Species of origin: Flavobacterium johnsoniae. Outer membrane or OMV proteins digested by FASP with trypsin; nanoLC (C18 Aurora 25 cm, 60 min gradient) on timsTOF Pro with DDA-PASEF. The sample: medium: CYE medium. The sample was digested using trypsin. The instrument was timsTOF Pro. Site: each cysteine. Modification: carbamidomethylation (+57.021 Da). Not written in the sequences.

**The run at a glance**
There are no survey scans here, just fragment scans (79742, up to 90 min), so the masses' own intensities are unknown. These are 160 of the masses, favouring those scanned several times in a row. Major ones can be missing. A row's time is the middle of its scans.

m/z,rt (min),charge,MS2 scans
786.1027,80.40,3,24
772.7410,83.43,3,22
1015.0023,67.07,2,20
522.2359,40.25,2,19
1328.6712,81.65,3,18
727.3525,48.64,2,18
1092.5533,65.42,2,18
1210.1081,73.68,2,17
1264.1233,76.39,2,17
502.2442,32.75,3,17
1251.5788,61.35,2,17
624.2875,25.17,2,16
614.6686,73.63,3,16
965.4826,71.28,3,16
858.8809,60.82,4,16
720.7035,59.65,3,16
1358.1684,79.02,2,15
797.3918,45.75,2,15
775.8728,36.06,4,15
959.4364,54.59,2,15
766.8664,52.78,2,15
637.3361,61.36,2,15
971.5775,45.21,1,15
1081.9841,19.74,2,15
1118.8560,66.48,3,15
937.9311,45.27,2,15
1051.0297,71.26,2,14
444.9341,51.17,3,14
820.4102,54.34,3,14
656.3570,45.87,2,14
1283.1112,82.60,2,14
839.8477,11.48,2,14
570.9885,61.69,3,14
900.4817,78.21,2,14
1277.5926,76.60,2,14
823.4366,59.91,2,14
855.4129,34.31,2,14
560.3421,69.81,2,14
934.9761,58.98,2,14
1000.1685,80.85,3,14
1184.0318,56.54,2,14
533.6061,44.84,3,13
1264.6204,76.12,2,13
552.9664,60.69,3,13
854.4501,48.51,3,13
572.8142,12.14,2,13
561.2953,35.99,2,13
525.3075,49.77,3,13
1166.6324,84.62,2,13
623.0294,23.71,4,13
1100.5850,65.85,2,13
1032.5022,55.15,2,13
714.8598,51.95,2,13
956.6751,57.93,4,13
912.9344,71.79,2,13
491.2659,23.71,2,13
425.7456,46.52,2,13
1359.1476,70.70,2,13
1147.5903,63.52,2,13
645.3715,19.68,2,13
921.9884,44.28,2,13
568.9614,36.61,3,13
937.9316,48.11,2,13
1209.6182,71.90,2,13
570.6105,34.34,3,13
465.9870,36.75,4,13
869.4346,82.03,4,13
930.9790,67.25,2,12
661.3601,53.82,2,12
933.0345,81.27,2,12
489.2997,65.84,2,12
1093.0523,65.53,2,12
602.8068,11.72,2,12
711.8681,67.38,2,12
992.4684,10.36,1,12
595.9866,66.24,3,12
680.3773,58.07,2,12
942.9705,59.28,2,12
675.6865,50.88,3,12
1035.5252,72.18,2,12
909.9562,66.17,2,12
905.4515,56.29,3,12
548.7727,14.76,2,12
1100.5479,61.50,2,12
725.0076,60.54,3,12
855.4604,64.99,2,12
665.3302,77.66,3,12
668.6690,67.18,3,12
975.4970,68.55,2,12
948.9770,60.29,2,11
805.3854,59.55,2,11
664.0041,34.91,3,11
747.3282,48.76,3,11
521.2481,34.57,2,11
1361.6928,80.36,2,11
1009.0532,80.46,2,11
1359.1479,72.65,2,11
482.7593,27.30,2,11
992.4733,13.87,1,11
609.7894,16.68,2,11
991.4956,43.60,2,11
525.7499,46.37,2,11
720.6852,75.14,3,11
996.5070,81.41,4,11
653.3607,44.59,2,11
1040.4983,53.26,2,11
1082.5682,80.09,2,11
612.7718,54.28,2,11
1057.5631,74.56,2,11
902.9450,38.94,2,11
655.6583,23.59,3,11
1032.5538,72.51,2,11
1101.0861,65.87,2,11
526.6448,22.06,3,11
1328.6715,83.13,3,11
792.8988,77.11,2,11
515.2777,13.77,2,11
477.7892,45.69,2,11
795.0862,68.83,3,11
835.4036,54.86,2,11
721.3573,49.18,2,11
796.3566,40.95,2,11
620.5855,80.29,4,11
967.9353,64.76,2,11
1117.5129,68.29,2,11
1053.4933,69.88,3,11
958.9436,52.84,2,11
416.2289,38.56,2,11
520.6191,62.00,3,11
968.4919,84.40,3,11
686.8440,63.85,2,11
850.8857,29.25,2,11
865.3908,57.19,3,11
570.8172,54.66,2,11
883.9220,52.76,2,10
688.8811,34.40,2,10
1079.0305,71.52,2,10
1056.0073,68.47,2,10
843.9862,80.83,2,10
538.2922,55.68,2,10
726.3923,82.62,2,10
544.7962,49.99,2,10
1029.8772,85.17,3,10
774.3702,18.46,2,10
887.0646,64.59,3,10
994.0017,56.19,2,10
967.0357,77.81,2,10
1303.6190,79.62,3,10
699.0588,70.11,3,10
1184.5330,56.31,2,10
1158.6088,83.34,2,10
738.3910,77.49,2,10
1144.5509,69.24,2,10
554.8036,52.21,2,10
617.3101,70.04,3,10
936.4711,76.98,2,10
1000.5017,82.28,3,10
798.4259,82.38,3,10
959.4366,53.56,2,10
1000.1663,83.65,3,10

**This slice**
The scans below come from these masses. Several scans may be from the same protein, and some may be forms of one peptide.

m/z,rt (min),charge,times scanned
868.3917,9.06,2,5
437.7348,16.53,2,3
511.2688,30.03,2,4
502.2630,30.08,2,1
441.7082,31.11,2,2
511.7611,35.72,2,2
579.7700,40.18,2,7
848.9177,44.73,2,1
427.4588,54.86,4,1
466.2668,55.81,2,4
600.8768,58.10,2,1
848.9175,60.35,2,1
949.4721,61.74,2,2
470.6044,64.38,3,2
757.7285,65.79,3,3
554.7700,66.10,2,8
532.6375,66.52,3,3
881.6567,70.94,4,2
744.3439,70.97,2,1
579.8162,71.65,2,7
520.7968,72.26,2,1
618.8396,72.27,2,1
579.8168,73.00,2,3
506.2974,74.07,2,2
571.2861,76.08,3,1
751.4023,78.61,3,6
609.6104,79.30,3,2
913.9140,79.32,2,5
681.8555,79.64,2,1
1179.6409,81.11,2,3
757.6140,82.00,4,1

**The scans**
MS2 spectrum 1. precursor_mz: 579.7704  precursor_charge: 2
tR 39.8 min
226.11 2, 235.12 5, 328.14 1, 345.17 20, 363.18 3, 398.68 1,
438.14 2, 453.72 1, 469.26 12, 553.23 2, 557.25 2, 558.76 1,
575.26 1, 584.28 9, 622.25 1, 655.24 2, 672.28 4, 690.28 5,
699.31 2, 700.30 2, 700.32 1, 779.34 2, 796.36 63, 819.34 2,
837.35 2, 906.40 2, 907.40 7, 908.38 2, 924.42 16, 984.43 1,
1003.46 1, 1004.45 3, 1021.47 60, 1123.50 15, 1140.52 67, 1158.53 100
Sequence: HPQPDDFFR, probability 0.99
Source protein: Aminopeptidase N-like protein peptidase family M1 (Fjoh_3437, A5FEB2)
Marked peaks:
m/z 235.12: b2
m/z 345.17: b3-18
m/z 363.18: b3
m/z 398.68: y6^2+
m/z 469.26: y3
m/z 557.25: b5-18
m/z 575.26: b5
m/z 584.28: y4
m/z 622.25: int(PDDFF)
m/z 672.28: b6-18
m/z 690.28: b6
m/z 699.31: y5
m/z 779.34: y6-17
m/z 796.36: y6
m/z 819.34: b7-18
m/z 837.35: b7
m/z 906.40: y7-18
m/z 907.40: y7-17
m/z 924.42: y7
m/z 984.43: b8
m/z 1003.46: y8-18
m/z 1004.45: y8-17
m/z 1021.47: y8
m/z 1158.53: p

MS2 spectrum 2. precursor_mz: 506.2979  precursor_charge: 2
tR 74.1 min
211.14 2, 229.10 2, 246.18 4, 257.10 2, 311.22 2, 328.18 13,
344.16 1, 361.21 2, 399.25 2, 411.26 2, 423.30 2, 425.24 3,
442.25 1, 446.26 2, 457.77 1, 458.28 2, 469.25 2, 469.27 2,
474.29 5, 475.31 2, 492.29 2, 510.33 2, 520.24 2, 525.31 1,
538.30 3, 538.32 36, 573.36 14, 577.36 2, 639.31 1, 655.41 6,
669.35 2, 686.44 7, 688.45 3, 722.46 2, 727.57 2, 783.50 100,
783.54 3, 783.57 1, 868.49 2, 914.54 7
Sequence: PMPIVLDVK, probability 0.99
Source protein: Aminopeptidase N-like protein peptidase family M1 (Fjoh_3437, A5FEB2)
Marked peaks:
m/z 211.14: int(PI)
m/z 229.10: b2
m/z 246.18: y2
m/z 361.21: y3
m/z 423.30: int(PIVL)
m/z 457.77: y8^2+
m/z 474.29: y4
m/z 538.30: b5
m/z 538.32: int(PIVLD)
m/z 573.36: y5
m/z 686.44: y6
m/z 783.50: y7
m/z 914.54: y8

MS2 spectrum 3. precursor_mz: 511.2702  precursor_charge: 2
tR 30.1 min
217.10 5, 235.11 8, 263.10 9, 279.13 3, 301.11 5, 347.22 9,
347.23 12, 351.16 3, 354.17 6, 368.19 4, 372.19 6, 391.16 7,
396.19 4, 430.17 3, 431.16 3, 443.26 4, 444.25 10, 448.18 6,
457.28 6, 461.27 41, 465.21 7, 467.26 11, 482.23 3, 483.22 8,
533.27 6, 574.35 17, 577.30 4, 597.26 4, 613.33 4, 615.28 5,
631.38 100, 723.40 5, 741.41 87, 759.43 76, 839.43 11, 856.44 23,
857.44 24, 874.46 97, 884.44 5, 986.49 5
Sequence: FDQGINSIK, probability 0.99
Source protein: Aminopeptidase N-like protein peptidase family M1 (Fjoh_3437, A5FEB2)
Marked peaks:
m/z 235.11: a2
m/z 263.10: b2
m/z 301.11: int(DQG)
m/z 347.23: y3
m/z 372.19: int(GINS)
m/z 391.16: b3
m/z 430.17: b4-18
m/z 431.16: b4-17
m/z 443.26: y4-18
m/z 444.25: y4-17
m/z 448.18: b4
m/z 461.27: y4
m/z 574.35: y5
m/z 631.38: y6
m/z 759.43: y7
m/z 857.44: y8-17
m/z 874.46: y8

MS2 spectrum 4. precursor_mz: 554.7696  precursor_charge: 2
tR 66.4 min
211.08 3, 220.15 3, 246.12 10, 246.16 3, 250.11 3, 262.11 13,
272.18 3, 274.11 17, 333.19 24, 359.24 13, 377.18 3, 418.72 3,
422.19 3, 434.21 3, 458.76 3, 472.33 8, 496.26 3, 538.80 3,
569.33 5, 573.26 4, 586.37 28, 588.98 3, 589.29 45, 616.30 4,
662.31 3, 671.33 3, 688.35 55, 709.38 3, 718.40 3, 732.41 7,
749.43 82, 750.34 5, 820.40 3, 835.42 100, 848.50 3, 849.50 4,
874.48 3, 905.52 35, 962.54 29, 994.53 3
Sequence: SWFVNNWR, probability 0.90
Source protein: Aminopeptidase N-like protein peptidase family M1 (Fjoh_3437, A5FEB2)
Marked peaks:
m/z 246.12: a2
m/z 274.11: b2
m/z 589.29: y4
m/z 616.30: b5-18
m/z 671.33: y5-17
m/z 688.35: y5
m/z 835.42: y6
Another precursor seems to contribute: FGGVYNILAR, 2+, precursor 555.31. Ions: y2 246.16, y3 359.24, y4 472.33, y5 586.37, y6 749.43, y7 848.50, y8 905.52, y9 962.54

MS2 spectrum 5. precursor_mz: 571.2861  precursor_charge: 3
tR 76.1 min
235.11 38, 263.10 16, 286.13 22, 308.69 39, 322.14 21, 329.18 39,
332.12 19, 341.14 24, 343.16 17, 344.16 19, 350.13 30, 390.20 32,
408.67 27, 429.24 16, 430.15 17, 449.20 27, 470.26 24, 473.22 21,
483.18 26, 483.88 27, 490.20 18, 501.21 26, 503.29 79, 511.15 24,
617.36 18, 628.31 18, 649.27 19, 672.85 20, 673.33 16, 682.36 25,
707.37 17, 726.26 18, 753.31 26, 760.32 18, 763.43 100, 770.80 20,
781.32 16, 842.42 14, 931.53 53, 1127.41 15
Sequence: DFSWASSPAFILDGAK, probability 0.90
Source protein: Aminopeptidase N-like protein peptidase family M1 (Fjoh_3437, A5FEB2)
Marked peaks:
m/z 235.11: a2
m/z 263.10: b2
m/z 308.69: y6^2+
m/z 322.14: a3
m/z 332.12: b3-18
m/z 343.16: int(ASSP)
m/z 350.13: b3
m/z 390.20: y4
m/z 503.29: y5
m/z 672.85: y13-18^2+
m/z 673.33: y13-17^2+
m/z 763.43: y7
m/z 781.32: b7
m/z 931.53: y9

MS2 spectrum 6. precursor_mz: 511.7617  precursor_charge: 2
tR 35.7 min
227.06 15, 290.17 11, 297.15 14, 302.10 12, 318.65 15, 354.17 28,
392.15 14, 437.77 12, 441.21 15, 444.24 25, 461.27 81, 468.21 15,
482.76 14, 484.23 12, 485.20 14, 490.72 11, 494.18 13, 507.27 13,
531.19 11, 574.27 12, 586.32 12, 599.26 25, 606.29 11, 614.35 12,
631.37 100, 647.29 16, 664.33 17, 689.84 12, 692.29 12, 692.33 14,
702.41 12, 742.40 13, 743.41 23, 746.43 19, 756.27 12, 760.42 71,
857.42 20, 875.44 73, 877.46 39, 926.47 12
Compared with scan 3, this peptide measures about 0.98 Da heavier. Recurring here: that scan's y4 and y6. Shifted by that mass: that scan's b3 to 392.15, y7 to 760.42, y8 to 875.44.
Sequence: FDQ[+0.9840]GINSIK, probability 0.99
Source protein: Aminopeptidase N-like protein peptidase family M1 (Fjoh_3437, A5FEB2)
Marked peaks:
m/z 302.10: int(DQ[+0.9840]G)
m/z 392.15: b3
m/z 444.24: y4-17
m/z 461.27: y4
m/z 614.35: y6-17
m/z 631.37: y6
m/z 742.40: y7-18
m/z 760.42: y7
m/z 857.42: y8-18
m/z 875.44: y8

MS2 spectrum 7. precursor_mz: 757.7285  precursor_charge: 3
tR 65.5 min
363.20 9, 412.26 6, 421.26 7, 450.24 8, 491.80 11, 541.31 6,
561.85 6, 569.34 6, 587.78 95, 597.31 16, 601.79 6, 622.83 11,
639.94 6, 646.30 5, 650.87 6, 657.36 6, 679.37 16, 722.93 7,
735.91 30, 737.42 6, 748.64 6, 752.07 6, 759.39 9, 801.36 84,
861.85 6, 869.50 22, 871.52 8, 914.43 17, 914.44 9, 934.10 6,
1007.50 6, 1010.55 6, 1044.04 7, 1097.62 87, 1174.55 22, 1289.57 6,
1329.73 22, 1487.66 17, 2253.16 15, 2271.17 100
Sequence: GKVEKDVILDPYLGM[+15.9949]FSTSR, probability 0.90
Source protein: Aminopeptidase N-like protein peptidase family M1 (Fjoh_3437, A5FEB2)
Marked peaks:
m/z 363.20: y3
m/z 450.24: y4
m/z 491.80: b9^2+
m/z 587.78: y10^2+
m/z 597.31: y5
m/z 657.36: b6
m/z 679.37: b12^2+
m/z 735.91: b13^2+
m/z 801.36: y7
m/z 869.50: b8
m/z 914.44: y8
m/z 1097.62: b10
m/z 1174.55: y10
m/z 1289.57: y11
m/z 2271.17: p

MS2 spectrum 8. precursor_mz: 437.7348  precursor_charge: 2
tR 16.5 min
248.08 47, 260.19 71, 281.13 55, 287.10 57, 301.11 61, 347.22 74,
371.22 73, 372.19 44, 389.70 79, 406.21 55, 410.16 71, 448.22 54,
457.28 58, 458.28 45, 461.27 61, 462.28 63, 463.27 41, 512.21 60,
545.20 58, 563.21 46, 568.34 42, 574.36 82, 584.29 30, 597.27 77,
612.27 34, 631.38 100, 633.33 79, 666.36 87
Compared with scan 3, the neutral mass is about 147.07 Da lighter. Recurring here: that scan's y3, y4, y5 and y6. Moved by the same mass: scan 3's b4 to 301.11 (b3 here).
Sequence: DQGINSIK, probability 0.98
Source protein: Aminopeptidase N-like protein peptidase family M1 (Fjoh_3437, A5FEB2)
Marked peaks:
m/z 260.19: y2
m/z 301.11: b3
m/z 347.22: y3
m/z 371.22: y7-18^2+
m/z 372.19: int(GINS)
m/z 461.27: y4
m/z 574.36: y5
m/z 597.27: b6-18
m/z 631.38: y6

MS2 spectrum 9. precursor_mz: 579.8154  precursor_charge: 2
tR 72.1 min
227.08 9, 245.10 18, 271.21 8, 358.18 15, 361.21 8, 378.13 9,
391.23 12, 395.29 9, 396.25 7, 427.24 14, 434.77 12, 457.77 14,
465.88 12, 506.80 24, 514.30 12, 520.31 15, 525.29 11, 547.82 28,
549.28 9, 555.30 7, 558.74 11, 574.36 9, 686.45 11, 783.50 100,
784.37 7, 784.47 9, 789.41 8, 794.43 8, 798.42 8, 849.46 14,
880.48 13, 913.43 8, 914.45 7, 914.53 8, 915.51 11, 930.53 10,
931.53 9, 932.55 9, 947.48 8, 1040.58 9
Against scan 2, the neutral mass is about 147.03 Da heavier. Shared peaks include that scan's y3, y6, y7, y8 and y8^2+.
Sequence: M[+15.9949]PMPIVLDVK, probability 0.55; MPM[+15.9949]PIVLDVK, probability 0.35
Localization is not certain.
Source protein: Aminopeptidase N-like protein peptidase family M1 (Fjoh_3437, A5FEB2)
Marked peaks (first sequence):
m/z 227.08: b2-18
m/z 245.10: b2
m/z 361.21: y3
m/z 457.77: y8^2+
m/z 547.82: p-64^2+
m/z 686.45: y6
m/z 783.50: y7
m/z 798.42: b7
m/z 849.46: b8-64
m/z 914.53: y8

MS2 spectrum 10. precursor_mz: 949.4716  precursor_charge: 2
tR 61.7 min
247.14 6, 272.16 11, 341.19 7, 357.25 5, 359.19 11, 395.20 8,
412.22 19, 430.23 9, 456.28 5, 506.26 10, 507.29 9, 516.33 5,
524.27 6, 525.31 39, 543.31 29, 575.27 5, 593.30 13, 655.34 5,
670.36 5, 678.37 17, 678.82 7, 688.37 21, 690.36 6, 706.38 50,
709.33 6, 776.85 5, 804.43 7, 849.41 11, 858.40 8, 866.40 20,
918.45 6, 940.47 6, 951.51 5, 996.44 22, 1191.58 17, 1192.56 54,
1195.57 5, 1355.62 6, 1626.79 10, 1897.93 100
Sequence: SLALSAYPVESAGQ[+0.9840]GAYGR, probability 0.80
Source protein: Aminopeptidase N-like protein peptidase family M1 (Fjoh_3437, A5FEB2), if the peptide is right
Marked peaks:
m/z 395.20: y3
m/z 525.31: b6-18
m/z 543.31: b6
m/z 688.37: b7-18
m/z 706.38: b7
m/z 709.33: y7
m/z 849.41: y17^2+
m/z 940.47: p-18^2+
m/z 996.44: y10
m/z 1192.56: y12
m/z 1355.62: y13
m/z 1626.79: y16
m/z 1897.93: p

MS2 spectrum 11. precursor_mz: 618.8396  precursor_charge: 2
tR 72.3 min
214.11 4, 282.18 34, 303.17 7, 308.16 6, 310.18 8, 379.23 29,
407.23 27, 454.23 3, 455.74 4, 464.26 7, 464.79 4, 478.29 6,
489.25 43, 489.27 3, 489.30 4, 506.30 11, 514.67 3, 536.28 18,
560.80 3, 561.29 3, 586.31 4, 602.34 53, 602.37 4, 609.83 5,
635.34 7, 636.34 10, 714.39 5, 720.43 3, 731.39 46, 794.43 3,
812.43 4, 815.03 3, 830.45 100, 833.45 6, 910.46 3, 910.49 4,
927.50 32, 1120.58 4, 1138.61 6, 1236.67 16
Sequence: VN[-17.0265]LPVEIWQR, probability 0.75
Source protein: Aminopeptidase N-like protein peptidase family M1 (Fjoh_3437, A5FEB2), if the peptide is right
Marked peaks:
m/z 282.18: a3
m/z 303.17: y2
m/z 308.16: int(N[-17.0265]LP)
m/z 310.18: b3
m/z 379.23: a4
m/z 407.23: b4
m/z 455.74: y7-17^2+
m/z 464.26: y7^2+
m/z 489.25: y3
m/z 489.27: b5-17
m/z 506.30: b5
m/z 560.80: y9-17^2+
m/z 602.34: y4
m/z 609.83: p-18^2+
m/z 635.34: b6
m/z 731.39: y5
m/z 812.43: y6-18
m/z 830.45: y6
m/z 910.49: y7-17
m/z 927.50: y7
m/z 1120.58: y9-17
m/z 1236.67: p

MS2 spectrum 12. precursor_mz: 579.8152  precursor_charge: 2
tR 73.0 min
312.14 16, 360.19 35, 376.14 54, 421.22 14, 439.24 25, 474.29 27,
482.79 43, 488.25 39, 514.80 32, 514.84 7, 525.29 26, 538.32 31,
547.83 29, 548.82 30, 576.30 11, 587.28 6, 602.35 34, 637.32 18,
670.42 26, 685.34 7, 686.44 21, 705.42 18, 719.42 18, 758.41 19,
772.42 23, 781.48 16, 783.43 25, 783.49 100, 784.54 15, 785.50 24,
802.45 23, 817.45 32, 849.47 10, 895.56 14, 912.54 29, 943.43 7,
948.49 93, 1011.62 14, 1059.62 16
Sequence: MPM[+15.9949]PIVLDVK, probability 0.50; M[+15.9949]PMPIVLDVK, probability 0.40
Localization is not certain.
Source protein: Aminopeptidase N-like protein peptidase family M1 (Fjoh_3437, A5FEB2)
Marked peaks (first sequence):
m/z 376.14: b3
m/z 474.29: y4
m/z 538.32: int(PIVLD)
m/z 685.34: b6
m/z 686.44: y6
m/z 783.49: y7

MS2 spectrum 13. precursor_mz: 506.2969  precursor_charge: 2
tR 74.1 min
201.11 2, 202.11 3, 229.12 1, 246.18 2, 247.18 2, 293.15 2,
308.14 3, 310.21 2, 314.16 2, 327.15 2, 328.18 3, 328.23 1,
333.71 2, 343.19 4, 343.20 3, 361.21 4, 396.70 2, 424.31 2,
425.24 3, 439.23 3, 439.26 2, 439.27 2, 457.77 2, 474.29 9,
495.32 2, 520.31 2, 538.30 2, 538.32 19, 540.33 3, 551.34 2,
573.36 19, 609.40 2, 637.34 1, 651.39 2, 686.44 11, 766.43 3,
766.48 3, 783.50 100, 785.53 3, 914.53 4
Same precursor as scan 2 and at about the same time. Recurring here: that scan's y2, y3, y4, y5, y6, y7, y8 and y8^2+.
Sequence: PMPIVLDVK, probability 0.99
Source protein: Aminopeptidase N-like protein peptidase family M1 (Fjoh_3437, A5FEB2)
Marked peaks:
m/z 229.12: int(LD)
m/z 246.18: y2
m/z 308.14: b3-18
m/z 328.18: int(VLD)
m/z 343.20: y3-18
m/z 361.21: y3
m/z 439.23: b4
m/z 457.77: y8^2+
m/z 474.29: y4
m/z 538.30: b5
m/z 538.32: int(PIVLD)
m/z 573.36: y5
m/z 651.39: b6
m/z 686.44: y6
m/z 766.48: y7-17
m/z 783.50: y7
m/z 914.53: y8

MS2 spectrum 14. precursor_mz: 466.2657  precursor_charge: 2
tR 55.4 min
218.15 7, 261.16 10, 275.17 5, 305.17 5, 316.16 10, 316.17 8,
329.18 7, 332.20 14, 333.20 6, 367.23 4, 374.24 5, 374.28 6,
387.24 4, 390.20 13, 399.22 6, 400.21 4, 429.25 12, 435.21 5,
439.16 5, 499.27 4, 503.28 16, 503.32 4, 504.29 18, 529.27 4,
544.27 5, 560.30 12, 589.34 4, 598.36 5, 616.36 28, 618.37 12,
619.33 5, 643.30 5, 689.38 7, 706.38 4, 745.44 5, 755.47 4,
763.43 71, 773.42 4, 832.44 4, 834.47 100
Against scan 5, the neutral mass is about 780.32 Da lighter. Shared peaks include scan 5's y4, y5 and y7.
Sequence: PAFILDGAK, probability 0.99
Source protein: Aminopeptidase N-like protein peptidase family M1 (Fjoh_3437, A5FEB2)
Marked peaks:
m/z 218.15: y2
m/z 261.16: int(FI)
m/z 275.17: y3
m/z 316.17: b3
m/z 332.20: int(AFI)
m/z 390.20: y4
m/z 429.25: b4
m/z 503.28: y5
m/z 598.36: y6-18
m/z 616.36: y6
m/z 763.43: y7
m/z 834.47: y8

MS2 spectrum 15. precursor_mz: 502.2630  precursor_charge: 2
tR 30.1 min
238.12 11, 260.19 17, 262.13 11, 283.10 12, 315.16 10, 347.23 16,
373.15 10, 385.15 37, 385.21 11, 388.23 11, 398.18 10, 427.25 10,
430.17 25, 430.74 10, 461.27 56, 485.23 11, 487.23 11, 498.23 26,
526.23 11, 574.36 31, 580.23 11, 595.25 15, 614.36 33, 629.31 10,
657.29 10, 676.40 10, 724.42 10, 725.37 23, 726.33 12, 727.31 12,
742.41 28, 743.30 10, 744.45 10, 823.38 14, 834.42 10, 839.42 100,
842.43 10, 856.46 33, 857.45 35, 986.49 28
Compared with scan 3, the neutral mass is about 18.01 Da lighter. Recurring here: scan 3's y3, y4 and y5. Shifted by that mass: that scan's b3 to 373.15, b4 to 430.17, y8 to 856.46.
Sequence: FD[-18.0106]QGINSIK, probability 0.90
Source protein: Aminopeptidase N-like protein peptidase family M1 (Fjoh_3437, A5FEB2)
Marked peaks:
m/z 260.19: y2
m/z 283.10: int(D[-18.0106]QG)
m/z 315.16: int(INS)
m/z 347.23: y3
m/z 373.15: b3
m/z 430.17: b4
m/z 461.27: y4
m/z 526.23: b5-17
m/z 574.36: y5
m/z 614.36: y6-17
m/z 657.29: b6
m/z 726.33: b7-18
m/z 727.31: b7-17
m/z 742.41: y7-17
m/z 839.42: y8-17
m/z 856.46: y8

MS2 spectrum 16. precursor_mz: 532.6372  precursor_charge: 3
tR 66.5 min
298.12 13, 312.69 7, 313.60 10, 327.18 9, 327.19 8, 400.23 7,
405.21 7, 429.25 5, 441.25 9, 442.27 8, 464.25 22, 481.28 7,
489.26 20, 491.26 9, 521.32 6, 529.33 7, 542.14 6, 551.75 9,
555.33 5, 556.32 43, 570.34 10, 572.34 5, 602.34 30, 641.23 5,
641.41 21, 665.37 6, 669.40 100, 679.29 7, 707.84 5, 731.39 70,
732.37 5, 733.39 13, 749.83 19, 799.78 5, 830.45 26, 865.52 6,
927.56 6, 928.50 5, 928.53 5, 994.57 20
Sequence: VSRVNLPVEIWQR, probability 0.99
Source protein: Aminopeptidase N-like protein peptidase family M1 (Fjoh_3437, A5FEB2)
Marked peaks:
m/z 442.27: b4
m/z 464.25: y7^2+
m/z 489.26: y3
m/z 556.32: b5
m/z 602.34: y4
m/z 641.41: a6
m/z 669.40: b6
m/z 731.39: y5
m/z 830.45: y6
m/z 865.52: b8
m/z 994.57: b9

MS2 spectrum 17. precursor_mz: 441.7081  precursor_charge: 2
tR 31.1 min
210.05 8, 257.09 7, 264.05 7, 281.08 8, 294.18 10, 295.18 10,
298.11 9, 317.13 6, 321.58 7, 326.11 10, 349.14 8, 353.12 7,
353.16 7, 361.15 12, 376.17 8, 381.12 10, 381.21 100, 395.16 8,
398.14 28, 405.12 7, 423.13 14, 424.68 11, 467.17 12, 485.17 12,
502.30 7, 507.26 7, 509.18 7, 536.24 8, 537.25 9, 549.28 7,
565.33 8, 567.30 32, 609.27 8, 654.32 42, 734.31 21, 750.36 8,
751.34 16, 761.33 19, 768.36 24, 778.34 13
Sequence: NNSWSFK, probability 0.99
Source protein: Aminopeptidase N-like protein peptidase family M1 (Fjoh_3437, A5FEB2)
Marked peaks:
m/z 294.18: y2
m/z 298.11: b3-18
m/z 361.15: int(SWS)
m/z 376.17: y6-17^2+
m/z 381.21: y3
m/z 485.17: b4-17
m/z 549.28: y4-18
m/z 567.30: y4
m/z 654.32: y5
m/z 750.36: y6-18
m/z 751.34: y6-17
m/z 768.36: y6

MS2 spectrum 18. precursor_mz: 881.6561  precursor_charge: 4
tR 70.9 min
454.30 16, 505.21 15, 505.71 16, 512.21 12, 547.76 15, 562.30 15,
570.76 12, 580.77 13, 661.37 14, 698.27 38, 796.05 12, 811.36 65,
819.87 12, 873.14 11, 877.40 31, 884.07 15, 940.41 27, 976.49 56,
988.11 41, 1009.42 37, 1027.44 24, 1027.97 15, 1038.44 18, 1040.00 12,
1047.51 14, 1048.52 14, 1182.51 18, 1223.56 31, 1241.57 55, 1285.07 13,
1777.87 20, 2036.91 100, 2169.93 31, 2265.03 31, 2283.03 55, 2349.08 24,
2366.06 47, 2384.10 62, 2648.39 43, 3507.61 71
Sequence: HNSTEEIESITLDPDHAFPDNNASNNVWTAGK, probability 0.90
Source protein: Aminopeptidase N-like protein peptidase family M1 (Fjoh_3437, A5FEB2)
Marked peaks:
m/z 505.21: b9-18^2+
m/z 505.71: b9-17^2+
m/z 512.21: int(PDNNA)
m/z 562.30: y5
m/z 570.76: b10^2+
m/z 661.37: y6
m/z 698.27: b6
m/z 811.36: b7
m/z 877.40: p-17^4+
m/z 940.41: b8
m/z 976.49: y9
m/z 988.11: b27^3+
m/z 1009.42: b9-18
m/z 1027.44: b9
m/z 1027.97: y19^2+
m/z 1047.51: y10
m/z 1048.52: y10 isotope
m/z 1223.56: b11-18
m/z 1241.57: b11
m/z 2036.91: b18
m/z 2169.93: y20
m/z 2265.03: y21-18
m/z 2283.03: y21
m/z 2366.06: y22-18
m/z 2384.10: y22

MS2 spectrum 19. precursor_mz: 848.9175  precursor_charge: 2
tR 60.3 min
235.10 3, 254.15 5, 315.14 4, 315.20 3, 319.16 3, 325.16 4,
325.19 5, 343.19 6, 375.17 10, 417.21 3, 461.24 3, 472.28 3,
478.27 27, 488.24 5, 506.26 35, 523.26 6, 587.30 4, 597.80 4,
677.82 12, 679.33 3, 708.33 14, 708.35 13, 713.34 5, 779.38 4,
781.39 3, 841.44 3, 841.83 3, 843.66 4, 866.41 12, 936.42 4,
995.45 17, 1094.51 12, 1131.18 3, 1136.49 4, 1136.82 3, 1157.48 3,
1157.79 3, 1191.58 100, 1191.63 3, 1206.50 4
Sequence: ALSAYPVESAGQGAYGR, probability 0.99
Source protein: Aminopeptidase N-like protein peptidase family M1 (Fjoh_3437, A5FEB2)
Marked peaks:
m/z 235.10: int(AY)
m/z 254.15: b3-18
m/z 315.20: a4
m/z 325.19: b4-18
m/z 343.19: b4
m/z 478.27: a5
m/z 488.24: b5-18
m/z 506.26: b5
m/z 523.26: y5
m/z 677.82: y13^2+
m/z 708.35: y7
m/z 713.34: y14^2+
m/z 779.38: y8
m/z 866.41: y9
m/z 995.45: y10
m/z 1094.51: y11
m/z 1191.58: y12

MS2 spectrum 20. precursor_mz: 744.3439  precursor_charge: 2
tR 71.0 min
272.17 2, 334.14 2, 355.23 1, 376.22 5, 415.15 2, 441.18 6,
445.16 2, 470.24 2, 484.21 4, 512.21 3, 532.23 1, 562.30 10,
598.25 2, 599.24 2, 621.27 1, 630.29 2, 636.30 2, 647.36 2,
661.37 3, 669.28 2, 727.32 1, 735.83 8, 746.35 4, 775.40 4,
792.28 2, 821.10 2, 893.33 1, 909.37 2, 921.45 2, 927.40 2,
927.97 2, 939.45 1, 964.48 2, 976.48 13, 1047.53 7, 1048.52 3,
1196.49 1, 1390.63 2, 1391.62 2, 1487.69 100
Relative to scan 18, the neutral mass is about 2035.92 Da lighter. The peaks in common include that scan's y5, y6, y9 and y10.
Sequence: PDNNASNNVWTAGK, probability 0.99
Source protein: Aminopeptidase N-like protein peptidase family M1 (Fjoh_3437, A5FEB2)
Marked peaks:
m/z 376.22: y4
m/z 441.18: b4
m/z 512.21: b5
m/z 562.30: y5
m/z 599.24: b6
m/z 661.37: y6
m/z 735.83: p-17^2+
m/z 775.40: y7
m/z 909.37: b9-17
m/z 976.48: y9
m/z 1047.53: y10
m/z 1196.49: b11-17
m/z 1390.63: y13
m/z 1487.69: p

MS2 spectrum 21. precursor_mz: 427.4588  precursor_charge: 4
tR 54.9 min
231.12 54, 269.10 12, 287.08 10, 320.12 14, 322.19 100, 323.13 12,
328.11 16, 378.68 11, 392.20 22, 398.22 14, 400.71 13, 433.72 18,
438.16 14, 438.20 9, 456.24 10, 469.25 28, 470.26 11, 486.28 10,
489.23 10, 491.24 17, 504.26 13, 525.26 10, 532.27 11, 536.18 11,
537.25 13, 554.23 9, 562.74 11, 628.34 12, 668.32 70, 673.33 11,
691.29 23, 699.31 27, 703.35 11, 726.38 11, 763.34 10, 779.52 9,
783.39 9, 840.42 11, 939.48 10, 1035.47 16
Relative to scan 1, the neutral mass is about 548.28 Da heavier. Shared peaks include scan 1's y3 and y5. Moved by the same mass: scan 1's b2 to 783.39 (b6 here).
Sequence: WAYKHPQPDDFFR, probability 0.90
Source protein: Aminopeptidase N-like protein peptidase family M1 (Fjoh_3437, A5FEB2)
Marked peaks:
m/z 322.19: y2
m/z 328.11: int(PDD)
m/z 392.20: b6^2+
m/z 438.20: int(PQPD)
m/z 469.25: y3
m/z 668.32: b5-18
m/z 699.31: y5
m/z 783.39: b6

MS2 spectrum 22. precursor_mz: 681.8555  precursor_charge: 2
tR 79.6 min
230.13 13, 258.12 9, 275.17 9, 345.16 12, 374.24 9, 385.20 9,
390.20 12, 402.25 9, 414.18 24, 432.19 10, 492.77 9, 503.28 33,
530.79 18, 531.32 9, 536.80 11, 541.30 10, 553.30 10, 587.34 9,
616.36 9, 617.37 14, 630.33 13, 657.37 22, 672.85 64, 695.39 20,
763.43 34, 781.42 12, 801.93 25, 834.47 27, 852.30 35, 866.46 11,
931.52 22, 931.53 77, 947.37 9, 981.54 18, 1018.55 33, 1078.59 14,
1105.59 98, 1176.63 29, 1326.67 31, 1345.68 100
Relative to scan 5, the neutral mass is about 349.14 Da lighter. The peaks in common include scan 5's y4, y5, y7 and y9. Shifted by that mass: that scan's b7 to 432.19 (b4 here).
Sequence: WASSPAFILDGAK, probability 0.99
Source protein: Aminopeptidase N-like protein peptidase family M1 (Fjoh_3437, A5FEB2)
Marked peaks:
m/z 230.13: a2
m/z 258.12: b2
m/z 275.17: y3
m/z 345.16: b3
m/z 374.24: int(FIL)
m/z 390.20: y4
m/z 414.18: b4-18
m/z 432.19: b4
m/z 503.28: y5
m/z 553.30: y11^2+
m/z 616.36: y6
m/z 672.85: p-18^2+
m/z 763.43: y7
m/z 834.47: y8
m/z 931.52: y9
m/z 1018.55: y10
m/z 1105.59: y11
m/z 1176.63: y12

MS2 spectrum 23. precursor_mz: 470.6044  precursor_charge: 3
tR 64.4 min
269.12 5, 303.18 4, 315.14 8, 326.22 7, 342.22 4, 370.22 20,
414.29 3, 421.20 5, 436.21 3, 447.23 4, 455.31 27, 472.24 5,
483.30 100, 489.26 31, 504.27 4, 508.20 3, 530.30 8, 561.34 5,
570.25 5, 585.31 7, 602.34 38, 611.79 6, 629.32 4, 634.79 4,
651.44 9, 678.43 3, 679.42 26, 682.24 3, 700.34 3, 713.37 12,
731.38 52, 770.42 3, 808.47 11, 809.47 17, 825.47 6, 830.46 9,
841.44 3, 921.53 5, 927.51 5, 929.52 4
Relative to scan 16, the neutral mass is about 186.10 Da lighter. Shared peaks include that scan's y3, y4, y5 and y6. Shifted by that mass: that scan's b5 to 370.22 (b3 here), b6 to 483.30 (b4 here), b8 to 679.42 (b6 here), b9 to 808.47 (b7 here).
Sequence: RVNLPVEIWQR, probability 0.99
Source protein: Aminopeptidase N-like protein peptidase family M1 (Fjoh_3437, A5FEB2)
Marked peaks:
m/z 303.18: y2
m/z 315.14: int(WQ)
m/z 342.22: a3
m/z 370.22: b3
m/z 455.31: a4
m/z 472.24: y3-17
m/z 483.30: b4
m/z 489.26: y3
m/z 585.31: y4-17
m/z 602.34: y4
m/z 679.42: b6
m/z 713.37: y5-18
m/z 731.38: y5
m/z 808.47: b7
m/z 830.46: y6
m/z 921.53: b8
m/z 927.51: y7

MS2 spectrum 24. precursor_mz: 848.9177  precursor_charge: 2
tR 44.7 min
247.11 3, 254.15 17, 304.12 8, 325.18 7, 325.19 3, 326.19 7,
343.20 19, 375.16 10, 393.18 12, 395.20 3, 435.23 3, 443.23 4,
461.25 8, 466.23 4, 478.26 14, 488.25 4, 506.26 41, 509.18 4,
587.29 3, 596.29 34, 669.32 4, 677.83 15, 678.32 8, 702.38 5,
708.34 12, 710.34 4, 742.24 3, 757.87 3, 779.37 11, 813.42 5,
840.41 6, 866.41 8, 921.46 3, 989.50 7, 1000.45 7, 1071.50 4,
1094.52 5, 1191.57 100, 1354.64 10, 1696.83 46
Same precursor as scan 19, but 16 min earlier. Shared peaks include that scan's b4, b5, y7, y8, y9, y11, y12 and y13^2+.
Sequence: ALSAYPVESAGQGAYGR, probability 0.99
Source protein: Aminopeptidase N-like protein peptidase family M1 (Fjoh_3437, A5FEB2)
Marked peaks:
m/z 254.15: b3-18
m/z 325.18: b4-18
m/z 343.20: b4
m/z 395.20: y3
m/z 435.23: int(LSAY)
m/z 466.23: y4
m/z 478.26: a5
m/z 488.25: b5-18
m/z 506.26: b5
m/z 587.29: y12-18^2+
m/z 596.29: y12^2+
m/z 669.32: y13-17^2+
m/z 677.83: y13^2+
m/z 702.38: b7
m/z 708.34: y7
m/z 779.37: y8
m/z 813.42: y16^2+
m/z 840.41: p-17^2+
m/z 866.41: y9
m/z 989.50: b10
m/z 1094.52: y11
m/z 1191.57: y12
m/z 1354.64: y13
m/z 1696.83: p

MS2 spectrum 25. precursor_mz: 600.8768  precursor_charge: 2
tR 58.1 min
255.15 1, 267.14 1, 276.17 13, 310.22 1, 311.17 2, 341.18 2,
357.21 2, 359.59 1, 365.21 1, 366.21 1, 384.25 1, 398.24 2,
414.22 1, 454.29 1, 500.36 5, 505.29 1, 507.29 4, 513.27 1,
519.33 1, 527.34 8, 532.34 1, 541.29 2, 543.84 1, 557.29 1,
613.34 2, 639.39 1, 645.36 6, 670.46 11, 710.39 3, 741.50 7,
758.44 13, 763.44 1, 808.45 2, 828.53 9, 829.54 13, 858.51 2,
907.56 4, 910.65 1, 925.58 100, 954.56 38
Sequence: FKPSAGLVILR, probability 0.99
Source protein: Aminopeptidase N-like protein peptidase family M1 (Fjoh_3437, A5FEB2)
Marked peaks:
m/z 276.17: b2
m/z 454.29: y9-18^2+
m/z 500.36: y4
m/z 527.34: y10^2+
m/z 670.46: y6
m/z 741.50: y7
m/z 828.53: y8
m/z 925.58: y9

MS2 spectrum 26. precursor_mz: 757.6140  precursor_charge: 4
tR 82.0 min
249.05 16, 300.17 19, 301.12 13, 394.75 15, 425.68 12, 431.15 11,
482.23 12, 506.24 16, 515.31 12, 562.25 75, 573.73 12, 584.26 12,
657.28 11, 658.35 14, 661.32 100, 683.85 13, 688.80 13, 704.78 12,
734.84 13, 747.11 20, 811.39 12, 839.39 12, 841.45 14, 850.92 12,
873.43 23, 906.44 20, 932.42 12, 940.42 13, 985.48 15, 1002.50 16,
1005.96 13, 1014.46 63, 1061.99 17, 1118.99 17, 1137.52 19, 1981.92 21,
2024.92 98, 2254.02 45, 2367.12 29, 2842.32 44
Sequence: GQDLWGVTDHEFGHIWFPMIVGSNER, probability 0.90
Source protein: Aminopeptidase N-like protein peptidase family M1 (Fjoh_3437, A5FEB2)
Marked peaks:
m/z 301.12: b3
m/z 562.25: y5
m/z 661.32: y6
m/z 985.48: y9-17
m/z 1002.50: y9
m/z 1061.99: b18^2+
m/z 1118.99: b19-17^2+
m/z 2254.02: b19
m/z 2367.12: b20
m/z 2842.32: y24

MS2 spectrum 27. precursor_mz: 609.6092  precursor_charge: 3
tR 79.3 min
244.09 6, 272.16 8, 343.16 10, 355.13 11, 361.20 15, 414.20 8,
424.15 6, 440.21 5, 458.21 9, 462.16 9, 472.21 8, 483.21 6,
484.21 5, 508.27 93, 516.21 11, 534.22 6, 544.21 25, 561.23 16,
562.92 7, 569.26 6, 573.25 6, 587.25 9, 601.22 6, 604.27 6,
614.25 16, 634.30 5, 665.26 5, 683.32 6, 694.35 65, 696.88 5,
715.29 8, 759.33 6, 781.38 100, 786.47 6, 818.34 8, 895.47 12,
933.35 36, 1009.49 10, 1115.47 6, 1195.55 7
Sequence: SMENVAGEDLSWFWR, probability 0.99
Source protein: Aminopeptidase N-like protein peptidase family M1 (Fjoh_3437, A5FEB2)
Marked peaks:
m/z 244.09: int(EN)
m/z 343.16: int(ENV)
m/z 361.20: y2
m/z 462.16: b4
m/z 508.27: y3
m/z 544.21: b5-17
m/z 561.23: b5
m/z 614.25: b6-18
m/z 683.32: y11^2+
m/z 694.35: y4
m/z 781.38: y5
m/z 818.34: b8
m/z 933.35: b9
m/z 1009.49: y7
m/z 1115.47: b11-18
m/z 1195.55: y9

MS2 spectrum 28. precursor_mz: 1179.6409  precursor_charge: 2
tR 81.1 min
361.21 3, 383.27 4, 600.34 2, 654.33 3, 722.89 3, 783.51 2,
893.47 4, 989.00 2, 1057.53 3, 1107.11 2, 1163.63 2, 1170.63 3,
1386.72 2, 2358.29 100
Sequence: GVIITVENFDKMPMPIVLDVK, probability 0.90
Source protein: Aminopeptidase N-like protein peptidase family M1 (Fjoh_3437, A5FEB2)
Marked peaks:
m/z 361.21: y3
m/z 383.27: b4
m/z 722.89: b13^2+
m/z 783.51: y7
m/z 893.47: b16^2+
m/z 1170.63: p-18^2+
m/z 2358.29: p

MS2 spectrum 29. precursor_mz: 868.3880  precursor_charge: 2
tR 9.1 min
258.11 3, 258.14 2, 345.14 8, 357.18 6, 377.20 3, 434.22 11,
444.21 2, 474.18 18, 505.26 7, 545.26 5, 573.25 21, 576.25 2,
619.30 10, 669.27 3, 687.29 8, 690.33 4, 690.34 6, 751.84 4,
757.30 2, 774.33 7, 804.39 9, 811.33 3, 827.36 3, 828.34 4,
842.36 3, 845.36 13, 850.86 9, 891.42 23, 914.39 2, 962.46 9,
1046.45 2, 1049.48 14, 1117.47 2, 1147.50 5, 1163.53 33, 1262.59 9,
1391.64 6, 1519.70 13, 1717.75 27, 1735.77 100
Sequence: SEQEVNSASNANAGTEK, probability 0.99
Source protein: Aminopeptidase N-like protein peptidase family M1 (Fjoh_3437, A5FEB2)
Marked peaks:
m/z 258.11: int(EQ)
m/z 258.14: y2-18
m/z 345.14: b3
m/z 357.18: int(QEV)
m/z 377.20: y3
m/z 434.22: y4
m/z 474.18: b4
m/z 505.26: y5
m/z 545.26: a5
m/z 573.25: b5
m/z 619.30: y6
m/z 669.27: b6-18
m/z 687.29: b6
m/z 690.34: y7
m/z 751.84: y15-17^2+
m/z 757.30: b7-17
m/z 774.33: b7
m/z 804.39: y8
m/z 827.36: b8-18
m/z 828.34: b8-17
m/z 845.36: b8
m/z 891.42: y9
m/z 914.39: b9-18
m/z 962.46: y10
m/z 1046.45: b10
m/z 1049.48: y11
m/z 1117.47: b11
m/z 1163.53: y12
m/z 1262.59: y13
m/z 1391.64: y14
m/z 1519.70: y15
m/z 1735.77: p

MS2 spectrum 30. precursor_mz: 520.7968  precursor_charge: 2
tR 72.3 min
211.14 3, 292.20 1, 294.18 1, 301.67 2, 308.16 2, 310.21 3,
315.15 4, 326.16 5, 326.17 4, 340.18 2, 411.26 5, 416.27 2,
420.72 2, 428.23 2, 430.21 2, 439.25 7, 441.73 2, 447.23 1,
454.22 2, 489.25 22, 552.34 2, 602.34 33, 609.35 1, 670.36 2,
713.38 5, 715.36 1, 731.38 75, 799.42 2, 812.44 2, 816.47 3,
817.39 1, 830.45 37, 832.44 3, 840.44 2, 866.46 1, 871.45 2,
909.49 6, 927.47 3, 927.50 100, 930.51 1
Relative to scan 23, the neutral mass is about 369.21 Da lighter. The peaks in common include scan 23's y3, y4, y5, y6 and y7. Moved by the same mass: scan 23's b6 to 310.21 (b3 here), b7 to 439.25 (b4 here).
Sequence: LPVEIWQR, probability 0.99
Source protein: Aminopeptidase N-like protein peptidase family M1 (Fjoh_3437, A5FEB2)
Marked peaks:
m/z 211.14: b2
m/z 292.20: b3-18
m/z 301.67: y4^2+
m/z 308.16: int(PVE-18)
m/z 310.21: b3
m/z 315.15: int(WQ)
m/z 326.17: int(PVE)
m/z 411.26: a4
m/z 428.23: int(IWQ)
m/z 439.25: b4
m/z 489.25: y3
m/z 552.34: b5
m/z 602.34: y4
m/z 713.38: y5-18
m/z 731.38: y5
m/z 812.44: y6-18
m/z 830.45: y6
m/z 866.46: b7
m/z 909.49: y7-18
m/z 927.50: y7

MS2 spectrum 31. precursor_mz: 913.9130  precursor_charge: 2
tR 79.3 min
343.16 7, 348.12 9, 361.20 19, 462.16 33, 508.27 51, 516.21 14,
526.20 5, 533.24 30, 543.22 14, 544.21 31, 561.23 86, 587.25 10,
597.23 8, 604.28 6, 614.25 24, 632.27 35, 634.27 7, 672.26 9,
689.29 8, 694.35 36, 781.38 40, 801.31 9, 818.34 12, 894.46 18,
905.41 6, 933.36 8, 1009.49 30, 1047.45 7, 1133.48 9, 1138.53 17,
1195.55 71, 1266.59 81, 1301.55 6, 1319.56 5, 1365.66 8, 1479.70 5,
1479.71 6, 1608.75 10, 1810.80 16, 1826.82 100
Same neutral mass as scan 27, in a different charge state and at about the same time. The peaks in common include scan 27's b8, b9, y2, y3, y4, y5, y7 and y9.
Sequence: SMENVAGEDLSWFWR, probability 0.99
Source protein: Aminopeptidase N-like protein peptidase family M1 (Fjoh_3437, A5FEB2)
Marked peaks:
m/z 343.16: int(ENV)
m/z 348.12: b3
m/z 361.20: y2
m/z 462.16: b4
m/z 508.27: y3
m/z 533.24: a5
m/z 543.22: b5-18
m/z 544.21: b5-17
m/z 561.23: b5
m/z 604.28: a6
m/z 632.27: b6
m/z 672.26: b7-17
m/z 689.29: b7
m/z 694.35: y4
m/z 781.38: y5
m/z 801.31: b8-17
m/z 818.34: b8
m/z 894.46: y6
m/z 933.36: b9
m/z 1009.49: y7
m/z 1133.48: b11
m/z 1138.53: y8
m/z 1195.55: y9
m/z 1266.59: y10
m/z 1301.55: b12-18
m/z 1319.56: b12
m/z 1365.66: y11
m/z 1479.70: y12
m/z 1608.75: y13
m/z 1826.82: p

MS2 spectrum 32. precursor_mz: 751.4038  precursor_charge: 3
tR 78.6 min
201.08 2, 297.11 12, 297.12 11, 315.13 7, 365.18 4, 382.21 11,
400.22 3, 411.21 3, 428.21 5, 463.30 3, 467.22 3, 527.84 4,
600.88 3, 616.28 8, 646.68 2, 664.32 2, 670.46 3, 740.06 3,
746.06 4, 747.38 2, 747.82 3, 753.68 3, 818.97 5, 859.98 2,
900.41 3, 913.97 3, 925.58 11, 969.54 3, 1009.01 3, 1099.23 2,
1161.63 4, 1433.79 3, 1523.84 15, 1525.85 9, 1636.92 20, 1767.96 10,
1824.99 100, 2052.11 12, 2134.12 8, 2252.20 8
Sequence: EANIGMLCYFKPSAGLVILR, probability 0.90
Source protein: Aminopeptidase N-like protein peptidase family M1 (Fjoh_3437, A5FEB2)
Marked peaks:
m/z 201.08: b2
m/z 297.12: b3-18
m/z 315.13: b3
m/z 400.22: a4
m/z 428.21: b4
m/z 463.30: y9^2+
m/z 467.22: b5-18
m/z 600.88: y11^2+
m/z 616.28: b6
m/z 664.32: b11^2+
m/z 670.46: y6
m/z 818.97: y14^2+
m/z 925.58: y9
m/z 969.54: y17^2+
m/z 1523.84: y13
m/z 1636.92: y14
m/z 1767.96: y15
m/z 1824.99: y16
m/z 2052.11: y18
m/z 2252.20: p

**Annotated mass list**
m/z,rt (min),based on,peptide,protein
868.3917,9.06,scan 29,SEQEVNSASNANAGTEK,Aminopeptidase N-like protein peptidase family M1 (A5FEB2)
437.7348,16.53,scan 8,DQGINSIK,Aminopeptidase N-like protein peptidase family M1 (A5FEB2)
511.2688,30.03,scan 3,FDQGINSIK,Aminopeptidase N-like protein peptidase family M1 (A5FEB2)
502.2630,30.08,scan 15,FD[-18.0106]QGINSIK,Aminopeptidase N-like protein peptidase family M1 (A5FEB2)
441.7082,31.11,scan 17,NNSWSFK,Aminopeptidase N-like protein peptidase family M1 (A5FEB2)
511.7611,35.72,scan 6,FDQ[+0.9840]GINSIK,Aminopeptidase N-like protein peptidase family M1 (A5FEB2)
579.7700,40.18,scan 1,HPQPDDFFR,Aminopeptidase N-like protein peptidase family M1 (A5FEB2)
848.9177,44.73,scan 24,ALSAYPVESAGQGAYGR,Aminopeptidase N-like protein peptidase family M1 (A5FEB2)
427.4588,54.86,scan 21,WAYKHPQPDDFFR,Aminopeptidase N-like protein peptidase family M1 (A5FEB2)
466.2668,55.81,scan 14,PAFILDGAK,Aminopeptidase N-like protein peptidase family M1 (A5FEB2)
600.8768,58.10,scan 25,FKPSAGLVILR,Aminopeptidase N-like protein peptidase family M1 (A5FEB2)
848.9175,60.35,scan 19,ALSAYPVESAGQGAYGR,Aminopeptidase N-like protein peptidase family M1 (A5FEB2)
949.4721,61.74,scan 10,SLALSAYPVESAGQ[+0.9840]GAYGR (uncertain),"Aminopeptidase N-like protein peptidase family M1 (A5FEB2), if the peptide is right"
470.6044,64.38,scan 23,RVNLPVEIWQR,Aminopeptidase N-like protein peptidase family M1 (A5FEB2)
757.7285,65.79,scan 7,GKVEKDVILDPYLGM[+15.9949]FSTSR,Aminopeptidase N-like protein peptidase family M1 (A5FEB2)
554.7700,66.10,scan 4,SWFVNNWR,Aminopeptidase N-like protein peptidase family M1 (A5FEB2)
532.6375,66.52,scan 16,VSRVNLPVEIWQR,Aminopeptidase N-like protein peptidase family M1 (A5FEB2)
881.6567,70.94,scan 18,HNSTEEIESITLDPDHAFPDNNASNNVWTAGK,Aminopeptidase N-like protein peptidase family M1 (A5FEB2)
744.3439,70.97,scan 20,PDNNASNNVWTAGK,Aminopeptidase N-like protein peptidase family M1 (A5FEB2)
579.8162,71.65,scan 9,M[+15.9949]PMPIVLDVK (site uncertain),Aminopeptidase N-like protein peptidase family M1 (A5FEB2)
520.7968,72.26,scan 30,LPVEIWQR,Aminopeptidase N-like protein peptidase family M1 (A5FEB2)
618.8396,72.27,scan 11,VN[-17.0265]LPVEIWQR (uncertain),"Aminopeptidase N-like protein peptidase family M1 (A5FEB2), if the peptide is right"
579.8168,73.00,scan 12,MPM[+15.9949]PIVLDVK (site uncertain),Aminopeptidase N-like protein peptidase family M1 (A5FEB2)
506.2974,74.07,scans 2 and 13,PMPIVLDVK,Aminopeptidase N-like protein peptidase family M1 (A5FEB2)
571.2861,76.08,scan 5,DFSWASSPAFILDGAK,Aminopeptidase N-like protein peptidase family M1 (A5FEB2)
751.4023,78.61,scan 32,EANIGMLCYFKPSAGLVILR,Aminopeptidase N-like protein peptidase family M1 (A5FEB2)
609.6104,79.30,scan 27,SMENVAGEDLSWFWR,Aminopeptidase N-like protein peptidase family M1 (A5FEB2)
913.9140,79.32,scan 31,SMENVAGEDLSWFWR,Aminopeptidase N-like protein peptidase family M1 (A5FEB2)
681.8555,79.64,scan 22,WASSPAFILDGAK,Aminopeptidase N-like protein peptidase family M1 (A5FEB2)
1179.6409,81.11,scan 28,GVIITVENFDKMPMPIVLDVK,Aminopeptidase N-like protein peptidase family M1 (A5FEB2)
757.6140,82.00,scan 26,GQDLWGVTDHEFGHIWFPMIVGSNER,Aminopeptidase N-like protein peptidase family M1 (A5FEB2)

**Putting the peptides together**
- Scans 1, 2, 3, 4, 5, 6, 7, 8, 9, 12, 13, 14, 15, 16, 17, 18, 19, 20, 21, 22, 23, 24, 25, 26, 27, 28, 29, 30, 31 and 32: 24 peptides of Aminopeptidase N-like protein peptidase family M1 (Fjoh_3437, A5FEB2). These scans cover residues 298-314, 325-340, 351-367, 415-440, 497-516, 536-580, 589-609 and 615-686 of its 756 residues. Scans 10 and 11 may belong here too.